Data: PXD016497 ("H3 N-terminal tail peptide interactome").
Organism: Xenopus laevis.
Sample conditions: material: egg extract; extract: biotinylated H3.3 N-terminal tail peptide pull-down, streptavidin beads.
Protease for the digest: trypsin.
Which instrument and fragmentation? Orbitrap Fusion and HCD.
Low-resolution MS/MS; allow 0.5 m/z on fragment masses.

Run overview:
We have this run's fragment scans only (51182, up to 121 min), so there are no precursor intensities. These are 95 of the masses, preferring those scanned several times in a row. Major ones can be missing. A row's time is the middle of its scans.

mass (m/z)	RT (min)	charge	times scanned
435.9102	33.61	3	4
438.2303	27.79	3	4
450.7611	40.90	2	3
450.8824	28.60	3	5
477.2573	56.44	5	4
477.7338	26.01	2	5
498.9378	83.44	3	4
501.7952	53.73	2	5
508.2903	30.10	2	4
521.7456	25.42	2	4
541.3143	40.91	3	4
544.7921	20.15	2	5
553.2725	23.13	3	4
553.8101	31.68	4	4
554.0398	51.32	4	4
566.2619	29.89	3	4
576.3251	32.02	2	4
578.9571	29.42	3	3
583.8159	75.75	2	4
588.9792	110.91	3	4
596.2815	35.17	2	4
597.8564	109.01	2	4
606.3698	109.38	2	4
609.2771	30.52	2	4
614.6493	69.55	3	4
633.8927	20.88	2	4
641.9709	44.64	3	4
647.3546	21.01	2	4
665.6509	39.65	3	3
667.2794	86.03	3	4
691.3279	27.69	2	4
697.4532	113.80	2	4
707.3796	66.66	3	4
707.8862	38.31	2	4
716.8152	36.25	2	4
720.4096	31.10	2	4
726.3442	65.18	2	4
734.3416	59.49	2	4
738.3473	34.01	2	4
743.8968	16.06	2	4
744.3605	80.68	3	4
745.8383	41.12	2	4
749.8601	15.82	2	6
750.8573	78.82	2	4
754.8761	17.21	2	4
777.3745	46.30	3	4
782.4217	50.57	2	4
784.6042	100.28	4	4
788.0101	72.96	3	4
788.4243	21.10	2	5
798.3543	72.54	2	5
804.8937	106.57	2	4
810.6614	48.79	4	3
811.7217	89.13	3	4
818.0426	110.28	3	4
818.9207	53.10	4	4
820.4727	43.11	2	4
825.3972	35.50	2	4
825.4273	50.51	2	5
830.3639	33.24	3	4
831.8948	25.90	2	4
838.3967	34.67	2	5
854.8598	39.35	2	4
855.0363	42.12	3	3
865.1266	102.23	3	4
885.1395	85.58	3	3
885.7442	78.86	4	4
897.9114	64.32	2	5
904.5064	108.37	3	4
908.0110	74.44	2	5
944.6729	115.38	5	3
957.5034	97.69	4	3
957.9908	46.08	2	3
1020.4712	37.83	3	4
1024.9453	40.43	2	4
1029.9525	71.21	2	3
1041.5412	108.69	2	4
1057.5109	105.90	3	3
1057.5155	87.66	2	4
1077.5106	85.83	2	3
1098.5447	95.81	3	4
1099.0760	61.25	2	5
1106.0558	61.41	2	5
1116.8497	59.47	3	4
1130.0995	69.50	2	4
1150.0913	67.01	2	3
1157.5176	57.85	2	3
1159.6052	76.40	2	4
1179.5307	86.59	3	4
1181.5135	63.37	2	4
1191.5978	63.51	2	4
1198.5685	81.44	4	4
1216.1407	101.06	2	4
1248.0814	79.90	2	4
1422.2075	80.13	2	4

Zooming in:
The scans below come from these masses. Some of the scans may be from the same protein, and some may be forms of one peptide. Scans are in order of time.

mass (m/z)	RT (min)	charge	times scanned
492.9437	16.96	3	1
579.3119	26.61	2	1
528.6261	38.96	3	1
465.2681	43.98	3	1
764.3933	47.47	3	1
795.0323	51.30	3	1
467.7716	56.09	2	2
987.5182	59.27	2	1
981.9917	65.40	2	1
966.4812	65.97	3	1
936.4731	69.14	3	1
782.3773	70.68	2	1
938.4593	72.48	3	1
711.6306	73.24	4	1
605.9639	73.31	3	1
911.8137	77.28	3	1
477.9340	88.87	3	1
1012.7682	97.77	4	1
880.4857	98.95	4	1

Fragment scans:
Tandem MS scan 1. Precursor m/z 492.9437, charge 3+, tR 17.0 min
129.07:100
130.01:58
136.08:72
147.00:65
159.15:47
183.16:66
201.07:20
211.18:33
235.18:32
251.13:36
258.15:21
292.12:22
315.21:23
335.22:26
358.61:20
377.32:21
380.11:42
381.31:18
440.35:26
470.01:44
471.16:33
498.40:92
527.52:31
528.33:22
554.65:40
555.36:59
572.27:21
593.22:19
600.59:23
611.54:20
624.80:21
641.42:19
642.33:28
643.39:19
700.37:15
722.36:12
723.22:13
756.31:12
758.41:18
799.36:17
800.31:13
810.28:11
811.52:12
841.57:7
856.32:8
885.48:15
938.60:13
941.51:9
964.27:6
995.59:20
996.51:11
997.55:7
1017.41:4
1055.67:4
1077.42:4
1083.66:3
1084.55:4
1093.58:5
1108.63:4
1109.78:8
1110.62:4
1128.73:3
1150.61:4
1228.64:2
Sequences that fit:
1. SAPLLGPAQHAVSTK	0.99
Source protein: Gamma-tubulin complex component (tubgcp2.L, A0A8J0T6B8)
Explained peaks: 129.07: y1-H2O; 498.40: y10++; 147.00: y1; 159.15: b2; 470.01: y9++; 554.65: y11++; 642.33: y6; 335.22: y3; 440.35: y13+++; 572.27: b12++; 995.59: y10; 611.54: y12++; 938.60: y9; 996.51: y10 isotope; 841.57: y8; 1108.63: y11

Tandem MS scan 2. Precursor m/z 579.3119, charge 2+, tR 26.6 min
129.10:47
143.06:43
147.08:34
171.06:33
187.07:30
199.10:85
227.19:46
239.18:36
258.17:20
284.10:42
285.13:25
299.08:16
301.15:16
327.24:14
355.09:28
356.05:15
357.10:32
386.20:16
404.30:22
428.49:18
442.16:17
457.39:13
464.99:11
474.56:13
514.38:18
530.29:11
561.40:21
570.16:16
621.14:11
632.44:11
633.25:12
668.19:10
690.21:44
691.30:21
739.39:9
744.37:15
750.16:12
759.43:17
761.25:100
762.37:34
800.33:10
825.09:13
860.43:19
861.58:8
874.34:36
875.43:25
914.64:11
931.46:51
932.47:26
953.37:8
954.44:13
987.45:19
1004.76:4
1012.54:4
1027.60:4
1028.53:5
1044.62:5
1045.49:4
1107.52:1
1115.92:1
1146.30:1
Sequences that fit:
1. GILIAGNDEQK	0.99
Source protein: Complex I assembly factor ACAD9, mitochondrial (acad9.S, Q6DDF2)
Explained peaks: 761.25: y7; 129.10: y1-H2O; 690.21: y6; 143.06: a2; 284.10: b3; 874.34: y8; 147.08: y1; 762.37: y7 isotope; 171.06: b2; 875.43: y8 isotope; 404.30: y3; 691.30: y6 isotope; 258.17: y2-NH3; 987.45: y9; 570.16: precursor-H2O++; 386.20: y3-H2O; 633.25: y5

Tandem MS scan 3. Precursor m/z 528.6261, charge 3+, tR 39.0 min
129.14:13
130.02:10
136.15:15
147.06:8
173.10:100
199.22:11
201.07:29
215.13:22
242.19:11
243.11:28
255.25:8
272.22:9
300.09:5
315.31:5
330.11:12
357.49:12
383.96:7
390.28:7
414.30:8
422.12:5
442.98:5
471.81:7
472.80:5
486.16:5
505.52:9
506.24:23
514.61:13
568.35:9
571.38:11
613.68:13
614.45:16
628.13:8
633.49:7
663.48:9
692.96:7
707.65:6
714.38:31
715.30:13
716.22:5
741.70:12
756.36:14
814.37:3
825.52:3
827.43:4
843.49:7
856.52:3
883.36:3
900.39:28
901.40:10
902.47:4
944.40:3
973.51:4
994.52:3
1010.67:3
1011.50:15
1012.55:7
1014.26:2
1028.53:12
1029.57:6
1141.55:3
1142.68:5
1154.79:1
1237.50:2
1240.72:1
Sequences that fit:
1. SLELIQGEPLNKDK	0.99
Source protein: Ankyrin repeat and KH domain-containing protein 1 isoform X1 (LOC108710905, A0A1L8GXE6)
Explained peaks: 173.10: a2; 714.38: y6; 201.07: b2; 900.39: y8; 506.24: y9-NH3++ or y9-H2O++; 1011.50: y9-NH3; 129.14: y1-H2O; 514.61: y9++; 715.30: y6 isotope; 1028.53: y9; 330.11: b3; 571.38: y10++; 901.40: y8 isotope; 628.13: y11++; 147.06: y1; 1012.55: y9-NH3 isotope; 390.28: y3; 843.49: y7; 1029.57: y9 isotope; 422.12: y7++; 486.16: y4-H2O; 1141.55: y10

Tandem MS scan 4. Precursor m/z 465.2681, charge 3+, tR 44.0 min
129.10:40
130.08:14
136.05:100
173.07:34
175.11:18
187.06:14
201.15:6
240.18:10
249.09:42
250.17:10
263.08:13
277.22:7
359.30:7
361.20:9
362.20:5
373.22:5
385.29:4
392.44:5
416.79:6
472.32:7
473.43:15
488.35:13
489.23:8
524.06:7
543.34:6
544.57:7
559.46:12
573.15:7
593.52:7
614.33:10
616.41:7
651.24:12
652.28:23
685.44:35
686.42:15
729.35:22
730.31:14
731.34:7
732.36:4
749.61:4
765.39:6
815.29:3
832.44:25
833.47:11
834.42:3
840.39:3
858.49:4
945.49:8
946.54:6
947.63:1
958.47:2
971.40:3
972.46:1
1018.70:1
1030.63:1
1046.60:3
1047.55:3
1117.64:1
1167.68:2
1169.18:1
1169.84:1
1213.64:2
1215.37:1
Sequences that fit:
1. YIATITDKDLLK	0.99
Source protein: Ankyrin repeat and KH domain-containing protein 1 isoform X1 (LOC108710905, A0A1L8GXE6)
Explained peaks: 136.05: Imm-Y; 249.09: a2; 129.10: y1-H2O; 832.44: y7; 473.43: y8++; 187.06: y3++; 488.35: y4; 559.46: y10++; 833.47: y7 isotope; 945.49: y8; 524.06: y9++; 616.41: y5; 277.22: b2; 416.79: y7++; 946.54: y8 isotope; 373.22: y3; 1046.60: y9; 1117.64: y10

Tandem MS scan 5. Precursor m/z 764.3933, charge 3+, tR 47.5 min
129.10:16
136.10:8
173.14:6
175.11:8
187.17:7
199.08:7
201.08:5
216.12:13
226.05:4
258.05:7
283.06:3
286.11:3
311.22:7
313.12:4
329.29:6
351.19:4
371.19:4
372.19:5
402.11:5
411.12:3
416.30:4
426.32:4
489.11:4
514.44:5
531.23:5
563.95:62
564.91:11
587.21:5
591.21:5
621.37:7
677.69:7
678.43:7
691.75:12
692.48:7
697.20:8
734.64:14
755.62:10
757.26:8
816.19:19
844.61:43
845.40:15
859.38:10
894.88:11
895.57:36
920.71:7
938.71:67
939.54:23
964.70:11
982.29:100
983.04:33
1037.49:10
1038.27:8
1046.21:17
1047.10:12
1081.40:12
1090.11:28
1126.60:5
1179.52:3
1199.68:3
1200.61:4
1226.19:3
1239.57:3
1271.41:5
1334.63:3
Sequences that fit:
1. LSQSSTGYIIDVRNPEEVQR	0.99
Source protein: Rhodanese domain-containing protein (XELAEV_18043037mg, A0A974C534)
Explained peaks: 982.29: y17++; 938.71: y16++; 563.95: y9++; 844.61: y14++; 816.19: y13++; 1046.21: y18++; 734.64: y12++; 894.88: y15++; 1037.49: y18-NH3++ or y18-H2O++; 175.11: y1; 757.26: y6; 136.10: Imm-Y; 621.37: y10++; 311.22: b3-H2O; 173.14: a2; 329.29: b3; 201.08: b2; 531.23: y4; 402.11: y3; 1126.60: y9; 587.21: b6-NH3; 416.30: b4; 286.11: y2-NH3

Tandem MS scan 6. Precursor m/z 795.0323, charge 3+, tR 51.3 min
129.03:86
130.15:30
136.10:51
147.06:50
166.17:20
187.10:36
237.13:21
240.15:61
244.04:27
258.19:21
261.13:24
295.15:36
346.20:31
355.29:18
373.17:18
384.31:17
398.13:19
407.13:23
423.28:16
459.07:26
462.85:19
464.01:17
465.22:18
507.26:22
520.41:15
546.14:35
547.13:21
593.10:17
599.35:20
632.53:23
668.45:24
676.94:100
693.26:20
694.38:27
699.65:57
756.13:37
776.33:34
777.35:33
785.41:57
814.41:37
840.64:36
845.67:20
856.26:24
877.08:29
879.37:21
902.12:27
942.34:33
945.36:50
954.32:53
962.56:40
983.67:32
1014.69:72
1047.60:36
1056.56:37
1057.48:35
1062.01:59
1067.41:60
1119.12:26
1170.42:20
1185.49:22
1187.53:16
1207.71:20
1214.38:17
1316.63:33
Sequences that fit:
1. STS[Phospho]PKMEIIMQDQHMSLAQK	0.60
2. ST[Phospho]SPKMEIIMQDQHMSLAQK	0.20
3. S[Phospho]TSPKMEIIMQDQHMSLAQK	0.20
Positional isomers that this scan does not fully resolve.
Source protein: a variant or close relative of Ankyrin repeat and KH domain-containing protein 1 isoform X1 (LOC108710905, A0A1L8GXE6)
Explained peaks (top candidate): 676.94: y17+++; 129.03: y1-H2O; 1014.69: y17++; 1067.41: b9; 785.41: b13++; 954.32: b8; 147.06: y1; 814.41: y7; 1057.48: y9; 546.14: y5; 776.33: b13-H2O++; 1316.63: y11; 942.34: y8; 346.20: y3; 902.12: y15++; 1119.12: b19++; 1185.49: y10; 258.19: y2-NH3 or b3-H3PO4; 593.10: y10++

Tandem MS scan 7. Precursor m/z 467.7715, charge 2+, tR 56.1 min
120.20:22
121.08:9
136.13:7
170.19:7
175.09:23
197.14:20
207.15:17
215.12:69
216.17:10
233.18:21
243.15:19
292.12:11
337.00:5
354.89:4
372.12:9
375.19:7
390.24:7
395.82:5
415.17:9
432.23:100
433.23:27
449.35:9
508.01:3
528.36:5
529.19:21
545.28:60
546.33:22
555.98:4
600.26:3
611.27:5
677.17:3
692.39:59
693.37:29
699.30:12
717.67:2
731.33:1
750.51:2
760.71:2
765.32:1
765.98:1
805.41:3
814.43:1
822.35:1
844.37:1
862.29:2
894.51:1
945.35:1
Sequences that fit:
1. ELFLGSIR	0.99
Source protein: Complex I assembly factor ACAD9, mitochondrial (acad9.S, Q6DDF2)
Explained peaks: 432.23: y4; 215.12: a2; 545.28: y5; 692.39: y6; 693.37: y6 isotope; 433.23: y4 isotope; 175.09: y1; 546.33: y5 isotope; 120.20: Imm-F; 243.15: b2; 415.17: y4-NH3; 372.12: b3-H2O; 375.19: y3; 390.24: b3; 528.36: y5-NH3; 805.41: y7

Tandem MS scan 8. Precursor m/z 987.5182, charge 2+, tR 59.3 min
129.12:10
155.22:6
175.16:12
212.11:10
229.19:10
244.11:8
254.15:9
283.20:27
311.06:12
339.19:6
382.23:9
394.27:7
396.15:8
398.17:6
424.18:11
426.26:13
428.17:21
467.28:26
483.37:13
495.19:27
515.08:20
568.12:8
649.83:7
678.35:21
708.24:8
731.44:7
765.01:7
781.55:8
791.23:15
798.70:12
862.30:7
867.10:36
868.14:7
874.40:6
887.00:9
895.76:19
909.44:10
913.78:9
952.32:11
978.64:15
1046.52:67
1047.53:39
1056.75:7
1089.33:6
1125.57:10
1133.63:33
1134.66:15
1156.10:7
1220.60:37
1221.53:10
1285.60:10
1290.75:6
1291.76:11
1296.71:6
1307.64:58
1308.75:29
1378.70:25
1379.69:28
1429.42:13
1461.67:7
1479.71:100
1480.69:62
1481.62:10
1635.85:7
Sequences that fit:
1. ALGPGVTASSSPSALYSPVGR	0.99
Source protein: Nuclear pore complex protein Nup133 (XELAEV_18018579mg, A0A974DD84)
Explained peaks: 1479.71: y15; 1046.52: y10; 1480.69: y15 isotope; 1307.64: y13; 1047.53: y10 isotope; 1220.60: y12; 867.10: y18++; 1133.63: y11; 1308.75: y13 isotope; 495.19: b6; 467.28: a6; 1378.70: y14; 428.17: y4; 678.35: y6; 895.76: y19++; 978.64: precursor-H2O++; 1134.66: y11 isotope; 175.16: y1; 952.32: y20++; 1221.53: y12 isotope; 396.15: b5; 1635.85: y17; 731.44: y15-H2O++; 1461.67: y15-H2O; 862.30: y8; 339.19: b4; 1296.71: b15; 1290.75: y13-NH3

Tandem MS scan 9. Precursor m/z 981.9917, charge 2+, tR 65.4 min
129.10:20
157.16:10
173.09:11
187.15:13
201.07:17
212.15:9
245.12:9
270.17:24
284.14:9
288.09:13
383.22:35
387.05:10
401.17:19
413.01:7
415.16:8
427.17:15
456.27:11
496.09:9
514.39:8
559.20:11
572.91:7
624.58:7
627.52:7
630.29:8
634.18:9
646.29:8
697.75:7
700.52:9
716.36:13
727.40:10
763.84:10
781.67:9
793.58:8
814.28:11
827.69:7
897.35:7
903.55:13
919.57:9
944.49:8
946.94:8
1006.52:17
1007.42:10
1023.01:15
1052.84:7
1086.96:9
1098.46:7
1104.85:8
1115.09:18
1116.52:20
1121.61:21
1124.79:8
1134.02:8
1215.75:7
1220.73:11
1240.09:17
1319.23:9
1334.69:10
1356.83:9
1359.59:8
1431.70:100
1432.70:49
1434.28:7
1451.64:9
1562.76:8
Sequences that fit:
1. TVSLMPNVDSSSVSPSSIR	0.95
Source protein: a variant or close relative of Ankyrin repeat and KH domain-containing protein 1 isoform X1 (LOC108710905, A0A1L8GXE6)
Explained peaks: 1431.70: y14; 1432.70: y14 isotope; 383.22: b4-H2O; 270.17: y2-H2O or b3-H2O; 1121.61: y11; 401.17: b4; 201.07: b2; 1006.52: y10; 288.09: b3 or y2; 716.36: y14++; 173.09: a2; 559.20: y5; 727.40: y7-H2O; 1007.42: y10 isotope; 1334.69: y13; 157.16: y1-H2O; 919.57: y9; 1562.76: y15; 646.29: y6; 514.39: b5-H2O

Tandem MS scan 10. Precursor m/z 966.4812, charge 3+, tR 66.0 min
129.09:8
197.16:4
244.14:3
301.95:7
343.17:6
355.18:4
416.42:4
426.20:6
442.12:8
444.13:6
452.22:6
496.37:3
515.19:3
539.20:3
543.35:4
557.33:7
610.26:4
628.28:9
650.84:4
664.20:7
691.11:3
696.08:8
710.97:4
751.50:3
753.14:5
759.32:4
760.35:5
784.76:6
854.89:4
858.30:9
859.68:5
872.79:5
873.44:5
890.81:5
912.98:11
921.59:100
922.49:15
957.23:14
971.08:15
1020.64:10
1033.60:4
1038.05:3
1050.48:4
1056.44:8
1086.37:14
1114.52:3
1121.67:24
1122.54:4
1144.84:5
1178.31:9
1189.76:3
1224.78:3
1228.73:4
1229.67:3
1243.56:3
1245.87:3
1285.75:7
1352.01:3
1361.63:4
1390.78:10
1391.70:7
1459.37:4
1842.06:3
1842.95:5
Sequences that fit:
1. VPMNTLAMVVPPQEPDKAPEQYASER	0.99
Source protein: a variant or close relative of Ankyrin repeat and KH domain-containing protein 1 isoform X1 (LOC108710905, A0A1L8GXE6)
Explained peaks: 921.59: y16++; 1121.67: y20++; 971.08: y17++; 1086.37: y19++; 957.23: b9; 1020.64: y18++; 1390.78: y12 or y25-H2O++; 628.28: a6; 1178.31: y21++ or y10; 858.30: b8; 442.12: b4; 1056.44: b10; 696.08: y12++; 1285.75: y23++; 444.13: y4-H2O; 760.35: y13++; 753.14: y6; 872.79: y15++; 1361.63: b13-NH3; 197.16: b2; 543.35: b5; 1050.48: y9; 1228.73: y22++; 515.19: a5

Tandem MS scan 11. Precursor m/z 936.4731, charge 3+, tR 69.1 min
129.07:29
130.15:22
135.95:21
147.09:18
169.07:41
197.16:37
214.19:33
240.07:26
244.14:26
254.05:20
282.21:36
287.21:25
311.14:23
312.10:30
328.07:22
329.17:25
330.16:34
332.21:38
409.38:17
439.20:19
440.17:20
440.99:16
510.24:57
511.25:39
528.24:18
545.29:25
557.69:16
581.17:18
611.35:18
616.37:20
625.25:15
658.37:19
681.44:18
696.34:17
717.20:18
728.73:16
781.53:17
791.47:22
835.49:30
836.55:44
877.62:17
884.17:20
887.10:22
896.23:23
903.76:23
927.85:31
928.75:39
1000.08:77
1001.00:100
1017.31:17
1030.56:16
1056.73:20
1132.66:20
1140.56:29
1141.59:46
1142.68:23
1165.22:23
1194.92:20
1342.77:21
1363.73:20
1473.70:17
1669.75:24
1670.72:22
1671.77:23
Sequences that fit:
1. QLSQAPALPMTPVMNSSQMHLNVANK	0.99
Source protein: Ankyrin repeat and KH domain-containing protein 1 isoform X1 (LOC108710905, A0A1L8GXE6)
Explained peaks: 1000.08: y18++; 510.24: b5-H2O; 1141.59: y10; 332.21: y3; 330.16: y6++; 214.19: a2; 835.49: y15++; 312.10: b3-NH3; 129.07: y1-H2O; 1140.56: y21++; 244.14: y2-NH3; 545.29: y5; 329.17: b3; 1669.75: y15; 311.14: b3-H2O; 1142.68: y10 isotope; 791.47: b8-H2O; 1670.72: y15 isotope; 1342.77: y12; 440.17: b4-NH3; 1056.73: y19++; 439.20: b4-H2O; 658.37: y6; 528.24: b5; 147.09: y1; 696.34: b7; 877.62: b17++; 1473.70: y13; 781.53: b15-H2O++ or a8; 625.25: b6

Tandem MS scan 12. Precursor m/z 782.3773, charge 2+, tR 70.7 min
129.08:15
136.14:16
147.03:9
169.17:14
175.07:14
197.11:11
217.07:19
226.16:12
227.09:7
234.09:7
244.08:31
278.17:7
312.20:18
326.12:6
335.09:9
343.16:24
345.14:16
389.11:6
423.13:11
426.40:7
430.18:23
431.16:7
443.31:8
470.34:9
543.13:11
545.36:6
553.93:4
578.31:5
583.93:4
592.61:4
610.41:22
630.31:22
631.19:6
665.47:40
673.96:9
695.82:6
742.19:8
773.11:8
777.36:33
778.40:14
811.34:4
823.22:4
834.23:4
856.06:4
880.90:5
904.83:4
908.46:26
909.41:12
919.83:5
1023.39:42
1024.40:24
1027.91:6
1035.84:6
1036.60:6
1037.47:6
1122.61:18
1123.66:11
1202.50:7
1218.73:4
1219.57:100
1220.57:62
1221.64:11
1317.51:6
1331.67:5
Sequences that fit:
1. TDQPVDMFSLSPAR	0.99
Source protein: Ankyrin repeat and KH domain-containing protein 1 isoform X1 (LOC108710905, A0A1L8GXE6)
Explained peaks: 1219.57: y11; 1220.57: y11 isotope; 1023.39: y9; 665.47: y12-H2O++; 777.36: y7; 908.46: y8; 343.16: y3; 1024.40: y9 isotope; 430.18: y4; 610.41: y11++; 630.31: y6; 217.07: b2; 1122.61: y10; 345.14: b3; 778.40: y7 isotope; 175.07: y1; 909.41: y8 isotope; 1123.66: y10 isotope; 431.16: y4 isotope; 1202.50: y11-NH3; 326.12: y3-NH3; 631.19: y6 isotope; 389.11: y7++

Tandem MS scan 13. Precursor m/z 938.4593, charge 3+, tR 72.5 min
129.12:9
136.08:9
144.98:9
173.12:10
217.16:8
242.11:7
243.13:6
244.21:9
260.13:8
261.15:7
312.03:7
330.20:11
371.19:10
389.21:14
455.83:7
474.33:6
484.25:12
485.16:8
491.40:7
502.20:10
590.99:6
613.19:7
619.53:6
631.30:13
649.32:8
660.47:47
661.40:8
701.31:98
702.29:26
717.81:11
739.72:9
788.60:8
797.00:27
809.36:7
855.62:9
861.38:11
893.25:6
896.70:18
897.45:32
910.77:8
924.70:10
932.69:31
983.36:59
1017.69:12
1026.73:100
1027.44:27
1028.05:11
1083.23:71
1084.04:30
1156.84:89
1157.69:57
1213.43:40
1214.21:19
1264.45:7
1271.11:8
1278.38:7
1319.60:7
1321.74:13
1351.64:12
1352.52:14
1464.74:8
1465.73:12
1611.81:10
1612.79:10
Sequences that fit:
1. TASELFLSTAAEGTDFRTVDPETQAR	0.99
Source protein: Ankyrin repeat and KH domain-containing protein 1 isoform X1 (LOC108710905, A0A1L8GXE6)
Explained peaks: 1026.73: y19++; 701.31: y6; 1156.84: y21++; 1083.23: y20++; 983.36: y18++; 660.47: y11++; 1213.43: y22++; 797.00: y14++; 702.29: y6 isotope; 896.70: y16++; 389.21: b4; 631.30: b6-H2O or b13-H2O++; 484.25: b5-H2O; 1017.69: y19-H2O++; 717.81: y12++; 861.38: y15++; 371.19: b4-H2O; 502.20: b5; 173.12: b2; 144.98: a2; 649.32: b6; 260.13: b3; 1319.60: y11; 242.11: b3-H2O; 809.36: y22+++; 474.33: a5

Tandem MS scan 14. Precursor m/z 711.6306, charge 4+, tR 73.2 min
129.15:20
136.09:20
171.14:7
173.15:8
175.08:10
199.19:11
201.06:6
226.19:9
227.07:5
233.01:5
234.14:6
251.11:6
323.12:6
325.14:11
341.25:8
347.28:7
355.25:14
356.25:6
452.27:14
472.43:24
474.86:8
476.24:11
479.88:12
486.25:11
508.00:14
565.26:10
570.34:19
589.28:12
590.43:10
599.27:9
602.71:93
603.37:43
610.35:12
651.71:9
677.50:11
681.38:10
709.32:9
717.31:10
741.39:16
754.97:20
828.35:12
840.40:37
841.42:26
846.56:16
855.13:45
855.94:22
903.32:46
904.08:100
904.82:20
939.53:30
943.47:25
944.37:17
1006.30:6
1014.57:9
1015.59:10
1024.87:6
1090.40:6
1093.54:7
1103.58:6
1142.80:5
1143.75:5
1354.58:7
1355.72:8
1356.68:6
Sequences that fit:
1. VPINTLAMVVPPQEPDKAPEQLATER	0.99
Source protein: Ankyrin repeat and KH domain-containing protein 1 isoform X1 (LOC108710905, A0A1L8GXE6)
Explained peaks: 602.71: y16+++; 903.32: y16++; 855.13: y15++; 840.40: b8; 939.53: b9; 943.47: y8; 472.43: y8++; 570.34: y15+++; 944.37: y8 isotope; 846.56: y7 or y15-NH3++; 355.25: b7++; 508.00: y9++; 589.28: y5; 828.35: y7-H2O; 610.35: a6; 476.24: y4; 175.08: y1; 717.31: y6; 681.38: a7 or b13++; 1014.57: y9; 709.32: b7; 1354.58: y12; 1103.58: y20++; 1142.80: y10

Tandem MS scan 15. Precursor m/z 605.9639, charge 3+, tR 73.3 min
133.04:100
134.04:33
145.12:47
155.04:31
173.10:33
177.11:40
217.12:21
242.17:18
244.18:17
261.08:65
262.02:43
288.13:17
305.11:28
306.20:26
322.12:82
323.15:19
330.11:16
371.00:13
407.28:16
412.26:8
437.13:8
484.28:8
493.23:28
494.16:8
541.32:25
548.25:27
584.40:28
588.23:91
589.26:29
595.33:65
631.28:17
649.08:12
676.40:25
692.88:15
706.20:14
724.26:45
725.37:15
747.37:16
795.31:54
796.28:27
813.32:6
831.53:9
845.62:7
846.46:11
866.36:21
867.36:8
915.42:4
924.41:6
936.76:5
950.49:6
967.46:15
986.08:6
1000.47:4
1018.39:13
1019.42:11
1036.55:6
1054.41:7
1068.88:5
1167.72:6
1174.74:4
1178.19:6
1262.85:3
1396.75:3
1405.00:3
Compared with scan 13, the neutral mass is about 997.49 Da lighter. The peaks in common include scan 13's b2. Moved by the same mass, divided by the ion's charge: scan 13's y11 to 322.12 (y2 here), y20++ to 584.40 (y11++ here).
Sequences that fit:
1. TASELFLSTAAEGTDFR	0.99
Source protein: Ankyrin repeat and KH domain-containing protein 1 isoform X1 (LOC108710905, A0A1L8GXE6)
Explained peaks: 322.12: y2; 595.33: y5; 795.31: y7; 145.12: a2; 724.26: y6; 173.10: b2; 155.04: b2-H2O; 584.40: y11++; 305.11: y2-NH3; 796.28: y7 isotope; 866.36: y8; 242.17: b3-H2O; 725.37: y6 isotope; 967.46: y9; 484.28: y9++ or b5-H2O; 867.36: y8 isotope; 437.13: y3; 1054.41: y10; 813.32: y15-H2O++; 1167.72: y11; 950.49: b9

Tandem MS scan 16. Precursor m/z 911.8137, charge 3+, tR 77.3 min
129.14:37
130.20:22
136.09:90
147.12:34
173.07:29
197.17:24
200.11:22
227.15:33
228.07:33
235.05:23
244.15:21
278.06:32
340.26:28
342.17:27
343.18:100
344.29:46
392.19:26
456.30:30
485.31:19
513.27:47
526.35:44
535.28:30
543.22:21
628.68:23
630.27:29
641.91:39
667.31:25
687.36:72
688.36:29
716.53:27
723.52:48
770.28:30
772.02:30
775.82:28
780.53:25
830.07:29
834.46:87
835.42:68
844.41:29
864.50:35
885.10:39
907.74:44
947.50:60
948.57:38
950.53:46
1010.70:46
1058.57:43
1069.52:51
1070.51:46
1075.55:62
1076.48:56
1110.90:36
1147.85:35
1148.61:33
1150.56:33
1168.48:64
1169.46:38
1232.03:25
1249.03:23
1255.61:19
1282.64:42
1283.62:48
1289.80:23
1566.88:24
Sequences that fit:
1. VYLHPAASETVNYNVQLFGSSLPVK	0.99
Source protein: Nuclear pore complex protein Nup133 (XELAEV_18018579mg, A0A974DD84)
Explained peaks: 343.18: y3; 136.09: Imm-Y; 834.46: y8; 687.36: y7; 1168.48: b11; 1075.55: y10; 947.50: y9; 1069.52: b10; 723.52: b13++; 513.27: b4; 950.53: b17++; 1282.64: b12; 641.91: b12++; 948.57: y9 isotope; 1169.46: b11 isotope; 129.14: y1-H2O; 1110.90: y21++; 147.12: y1; 1150.56: b11-H2O; 535.28: b10++; 456.30: y4; 630.27: y6; 688.36: y7 isotope; 830.07: b15++; 780.53: b14++; 235.05: a2; 543.22: y5

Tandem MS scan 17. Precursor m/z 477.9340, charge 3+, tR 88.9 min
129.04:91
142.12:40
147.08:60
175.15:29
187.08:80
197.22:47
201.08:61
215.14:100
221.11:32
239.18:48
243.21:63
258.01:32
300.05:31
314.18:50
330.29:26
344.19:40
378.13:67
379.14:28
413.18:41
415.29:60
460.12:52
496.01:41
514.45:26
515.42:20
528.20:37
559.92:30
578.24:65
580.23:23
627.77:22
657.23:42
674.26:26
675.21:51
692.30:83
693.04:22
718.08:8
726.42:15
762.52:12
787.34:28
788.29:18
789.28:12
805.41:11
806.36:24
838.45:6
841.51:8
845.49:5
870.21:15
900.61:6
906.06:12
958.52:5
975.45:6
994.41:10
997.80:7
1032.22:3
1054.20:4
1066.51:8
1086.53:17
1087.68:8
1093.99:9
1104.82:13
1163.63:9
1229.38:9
Sequences that fit:
1. ITLEAVLNTVCQK	0.99
Source protein: Zinc finger CCHC domain-containing protein 17 (zcchc17.L, A0A1L8HE75)
Explained peaks: 215.14: b2; 129.04: y1-H2O; 692.30: y6; 187.08: a2; 378.13: y3; 578.24: y5; 147.08: y1; 314.18: b6++; 239.18: y4++; 528.20: b5 or b10++; 300.05: a3; 787.34: y7-H2O; 674.26: y6-H2O; 788.29: y7-H2O isotope; 1086.53: y10-H2O; 805.41: y7; 1087.68: y10-H2O isotope; 975.45: y9; 958.52: y9-NH3

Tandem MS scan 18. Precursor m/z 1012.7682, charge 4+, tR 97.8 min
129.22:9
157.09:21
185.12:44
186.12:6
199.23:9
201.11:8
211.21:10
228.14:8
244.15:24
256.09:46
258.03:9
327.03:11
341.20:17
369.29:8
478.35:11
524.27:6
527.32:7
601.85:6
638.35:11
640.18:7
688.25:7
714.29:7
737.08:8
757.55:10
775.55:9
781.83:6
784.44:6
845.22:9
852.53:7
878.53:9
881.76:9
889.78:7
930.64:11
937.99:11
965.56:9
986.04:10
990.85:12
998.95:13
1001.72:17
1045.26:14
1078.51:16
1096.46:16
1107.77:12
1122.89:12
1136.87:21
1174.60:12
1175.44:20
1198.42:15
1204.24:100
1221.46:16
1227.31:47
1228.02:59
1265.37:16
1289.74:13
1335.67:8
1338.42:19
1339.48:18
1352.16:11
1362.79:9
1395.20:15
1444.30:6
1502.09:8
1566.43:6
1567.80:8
Sequences that fit:
1. LAALASDFQEDVLQEKVEEIAEQEHFLLHQETLPK	0.99
Source protein: Nuclear pore complex protein Nup133 (XELAEV_18018579mg, A0A974DD84)
Explained peaks: 1227.31: y31+++; 256.09: b3; 185.12: b2; 244.15: y2; 157.09: a2; 1338.42: y22++; 341.20: a4; 1001.72: y25+++; 1078.51: y9; 1096.46: y18++; 1265.37: y21-H2O++ or y32+++; 1395.20: y23++; 1174.60: y29+++; 990.85: b26+++; 965.56: y8; 1362.79: y11; 228.14: a3; 1502.09: y25++; 369.29: b4; 527.32: b6; 688.25: y17+++; 852.53: y7; 1566.43: y26++; 1444.30: y24++

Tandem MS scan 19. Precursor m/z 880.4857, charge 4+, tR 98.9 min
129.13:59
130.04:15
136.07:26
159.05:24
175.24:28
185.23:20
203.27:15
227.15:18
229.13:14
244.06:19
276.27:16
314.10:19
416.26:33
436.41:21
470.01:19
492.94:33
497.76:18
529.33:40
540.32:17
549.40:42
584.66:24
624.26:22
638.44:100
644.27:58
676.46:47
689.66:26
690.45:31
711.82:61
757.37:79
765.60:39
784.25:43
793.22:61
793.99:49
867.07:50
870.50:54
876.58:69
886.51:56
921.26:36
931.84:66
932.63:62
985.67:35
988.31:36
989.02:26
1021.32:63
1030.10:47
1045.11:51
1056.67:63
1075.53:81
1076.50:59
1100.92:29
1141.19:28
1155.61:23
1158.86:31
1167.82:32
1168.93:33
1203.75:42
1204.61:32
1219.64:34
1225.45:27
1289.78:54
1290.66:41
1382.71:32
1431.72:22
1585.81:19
Sequences that fit:
1. KGFTPLILAATAGHVGVVEILLDKGADIEAQSER	0.90
Source protein: Ankyrin repeat and KH domain-containing protein 1 isoform X1 (LOC108710905, A0A1L8GXE6)
Explained peaks: 1075.53: y10; 757.37: b7; 931.84: b19++; 1021.32: y19++; 1076.50: y10 isotope; 644.27: b6; 870.50: b8; 1289.78: y25++; 1045.11: b21++; 867.07: b18++; 1203.75: y23++ or y11; 988.31: b20++; 1158.86: b23++; 1100.92: b22++; 175.24: y1; 689.66: b14++; 1431.72: y13

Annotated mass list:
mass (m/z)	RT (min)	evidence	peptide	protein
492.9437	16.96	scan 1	SAPLLGPAQHAVSTK	tubgcp2.L
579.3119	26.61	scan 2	GILIAGNDEQK	acad9.S
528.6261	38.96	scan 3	SLELIQGEPLNKDK	Ankyrin repeat and KH domain-containing protein 1 isoform X1 (A0A1L8GXE6)
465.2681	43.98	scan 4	YIATITDKDLLK	Ankyrin repeat and KH domain-containing protein 1 isoform X1 (A0A1L8GXE6)
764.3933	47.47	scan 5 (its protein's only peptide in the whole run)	LSQSSTGYIIDVRNPEEVQR	Rhodanese domain-containing protein (A0A974C534) (rests on one peptide)
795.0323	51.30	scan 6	STS[Phospho]PKMEIIMQDQHMSLAQK (site uncertain)	a variant or close relative of Ankyrin repeat and KH domain-containing protein 1 isoform X1 (A0A1L8GXE6)
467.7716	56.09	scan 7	ELFLGSIR	acad9.S
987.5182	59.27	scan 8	ALGPGVTASSSPSALYSPVGR	Nuclear pore complex protein Nup133 (A0A974DD84)
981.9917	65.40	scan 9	TVSLMPNVDSSSVSPSSIR	a variant or close relative of Ankyrin repeat and KH domain-containing protein 1 isoform X1 (A0A1L8GXE6)
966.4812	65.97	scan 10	VPMNTLAMVVPPQEPDKAPEQYASER	a variant or close relative of Ankyrin repeat and KH domain-containing protein 1 isoform X1 (A0A1L8GXE6)
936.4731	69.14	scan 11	QLSQAPALPMTPVMNSSQMHLNVANK	Ankyrin repeat and KH domain-containing protein 1 isoform X1 (A0A1L8GXE6)
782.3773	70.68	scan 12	TDQPVDMFSLSPAR	Ankyrin repeat and KH domain-containing protein 1 isoform X1 (A0A1L8GXE6)
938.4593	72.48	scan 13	TASELFLSTAAEGTDFRTVDPETQAR	Ankyrin repeat and KH domain-containing protein 1 isoform X1 (A0A1L8GXE6)
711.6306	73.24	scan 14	VPINTLAMVVPPQEPDKAPEQLATER	Ankyrin repeat and KH domain-containing protein 1 isoform X1 (A0A1L8GXE6)
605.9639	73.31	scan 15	TASELFLSTAAEGTDFR	Ankyrin repeat and KH domain-containing protein 1 isoform X1 (A0A1L8GXE6)
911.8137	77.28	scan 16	VYLHPAASETVNYNVQLFGSSLPVK	Nuclear pore complex protein Nup133 (A0A974DD84)
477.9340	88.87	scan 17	ITLEAVLNTVCQK	zcchc17.L
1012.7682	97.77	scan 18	LAALASDFQEDVLQEKVEEIAEQEHFLLHQETLPK	Nuclear pore complex protein Nup133 (A0A974DD84)
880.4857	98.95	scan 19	KGFTPLILAATAGHVGVVEILLDKGADIEAQSER	Ankyrin repeat and KH domain-containing protein 1 isoform X1 (A0A1L8GXE6)

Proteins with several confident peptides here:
- Scans 2 and 7: 2 peptides of Complex I assembly factor ACAD9, mitochondrial (acad9.S, Q6DDF2). These scans cover residues 43-50 and 153-163 of its 622 residues.
- Scans 3, 4, 6, 9, 10, 11, 12, 13, 14, 15 and 19: 11 peptides of Ankyrin repeat and KH domain-containing protein 1 isoform X1 (LOC108710905, A0A1L8GXE6) or of its close relatives.
- Scans 8, 16 and 18: 3 peptides of Nuclear pore complex protein Nup133 (XELAEV_18018579mg, A0A974DD84). These scans cover residues 27-47, 61-85 and 960-994 of its 1140 residues.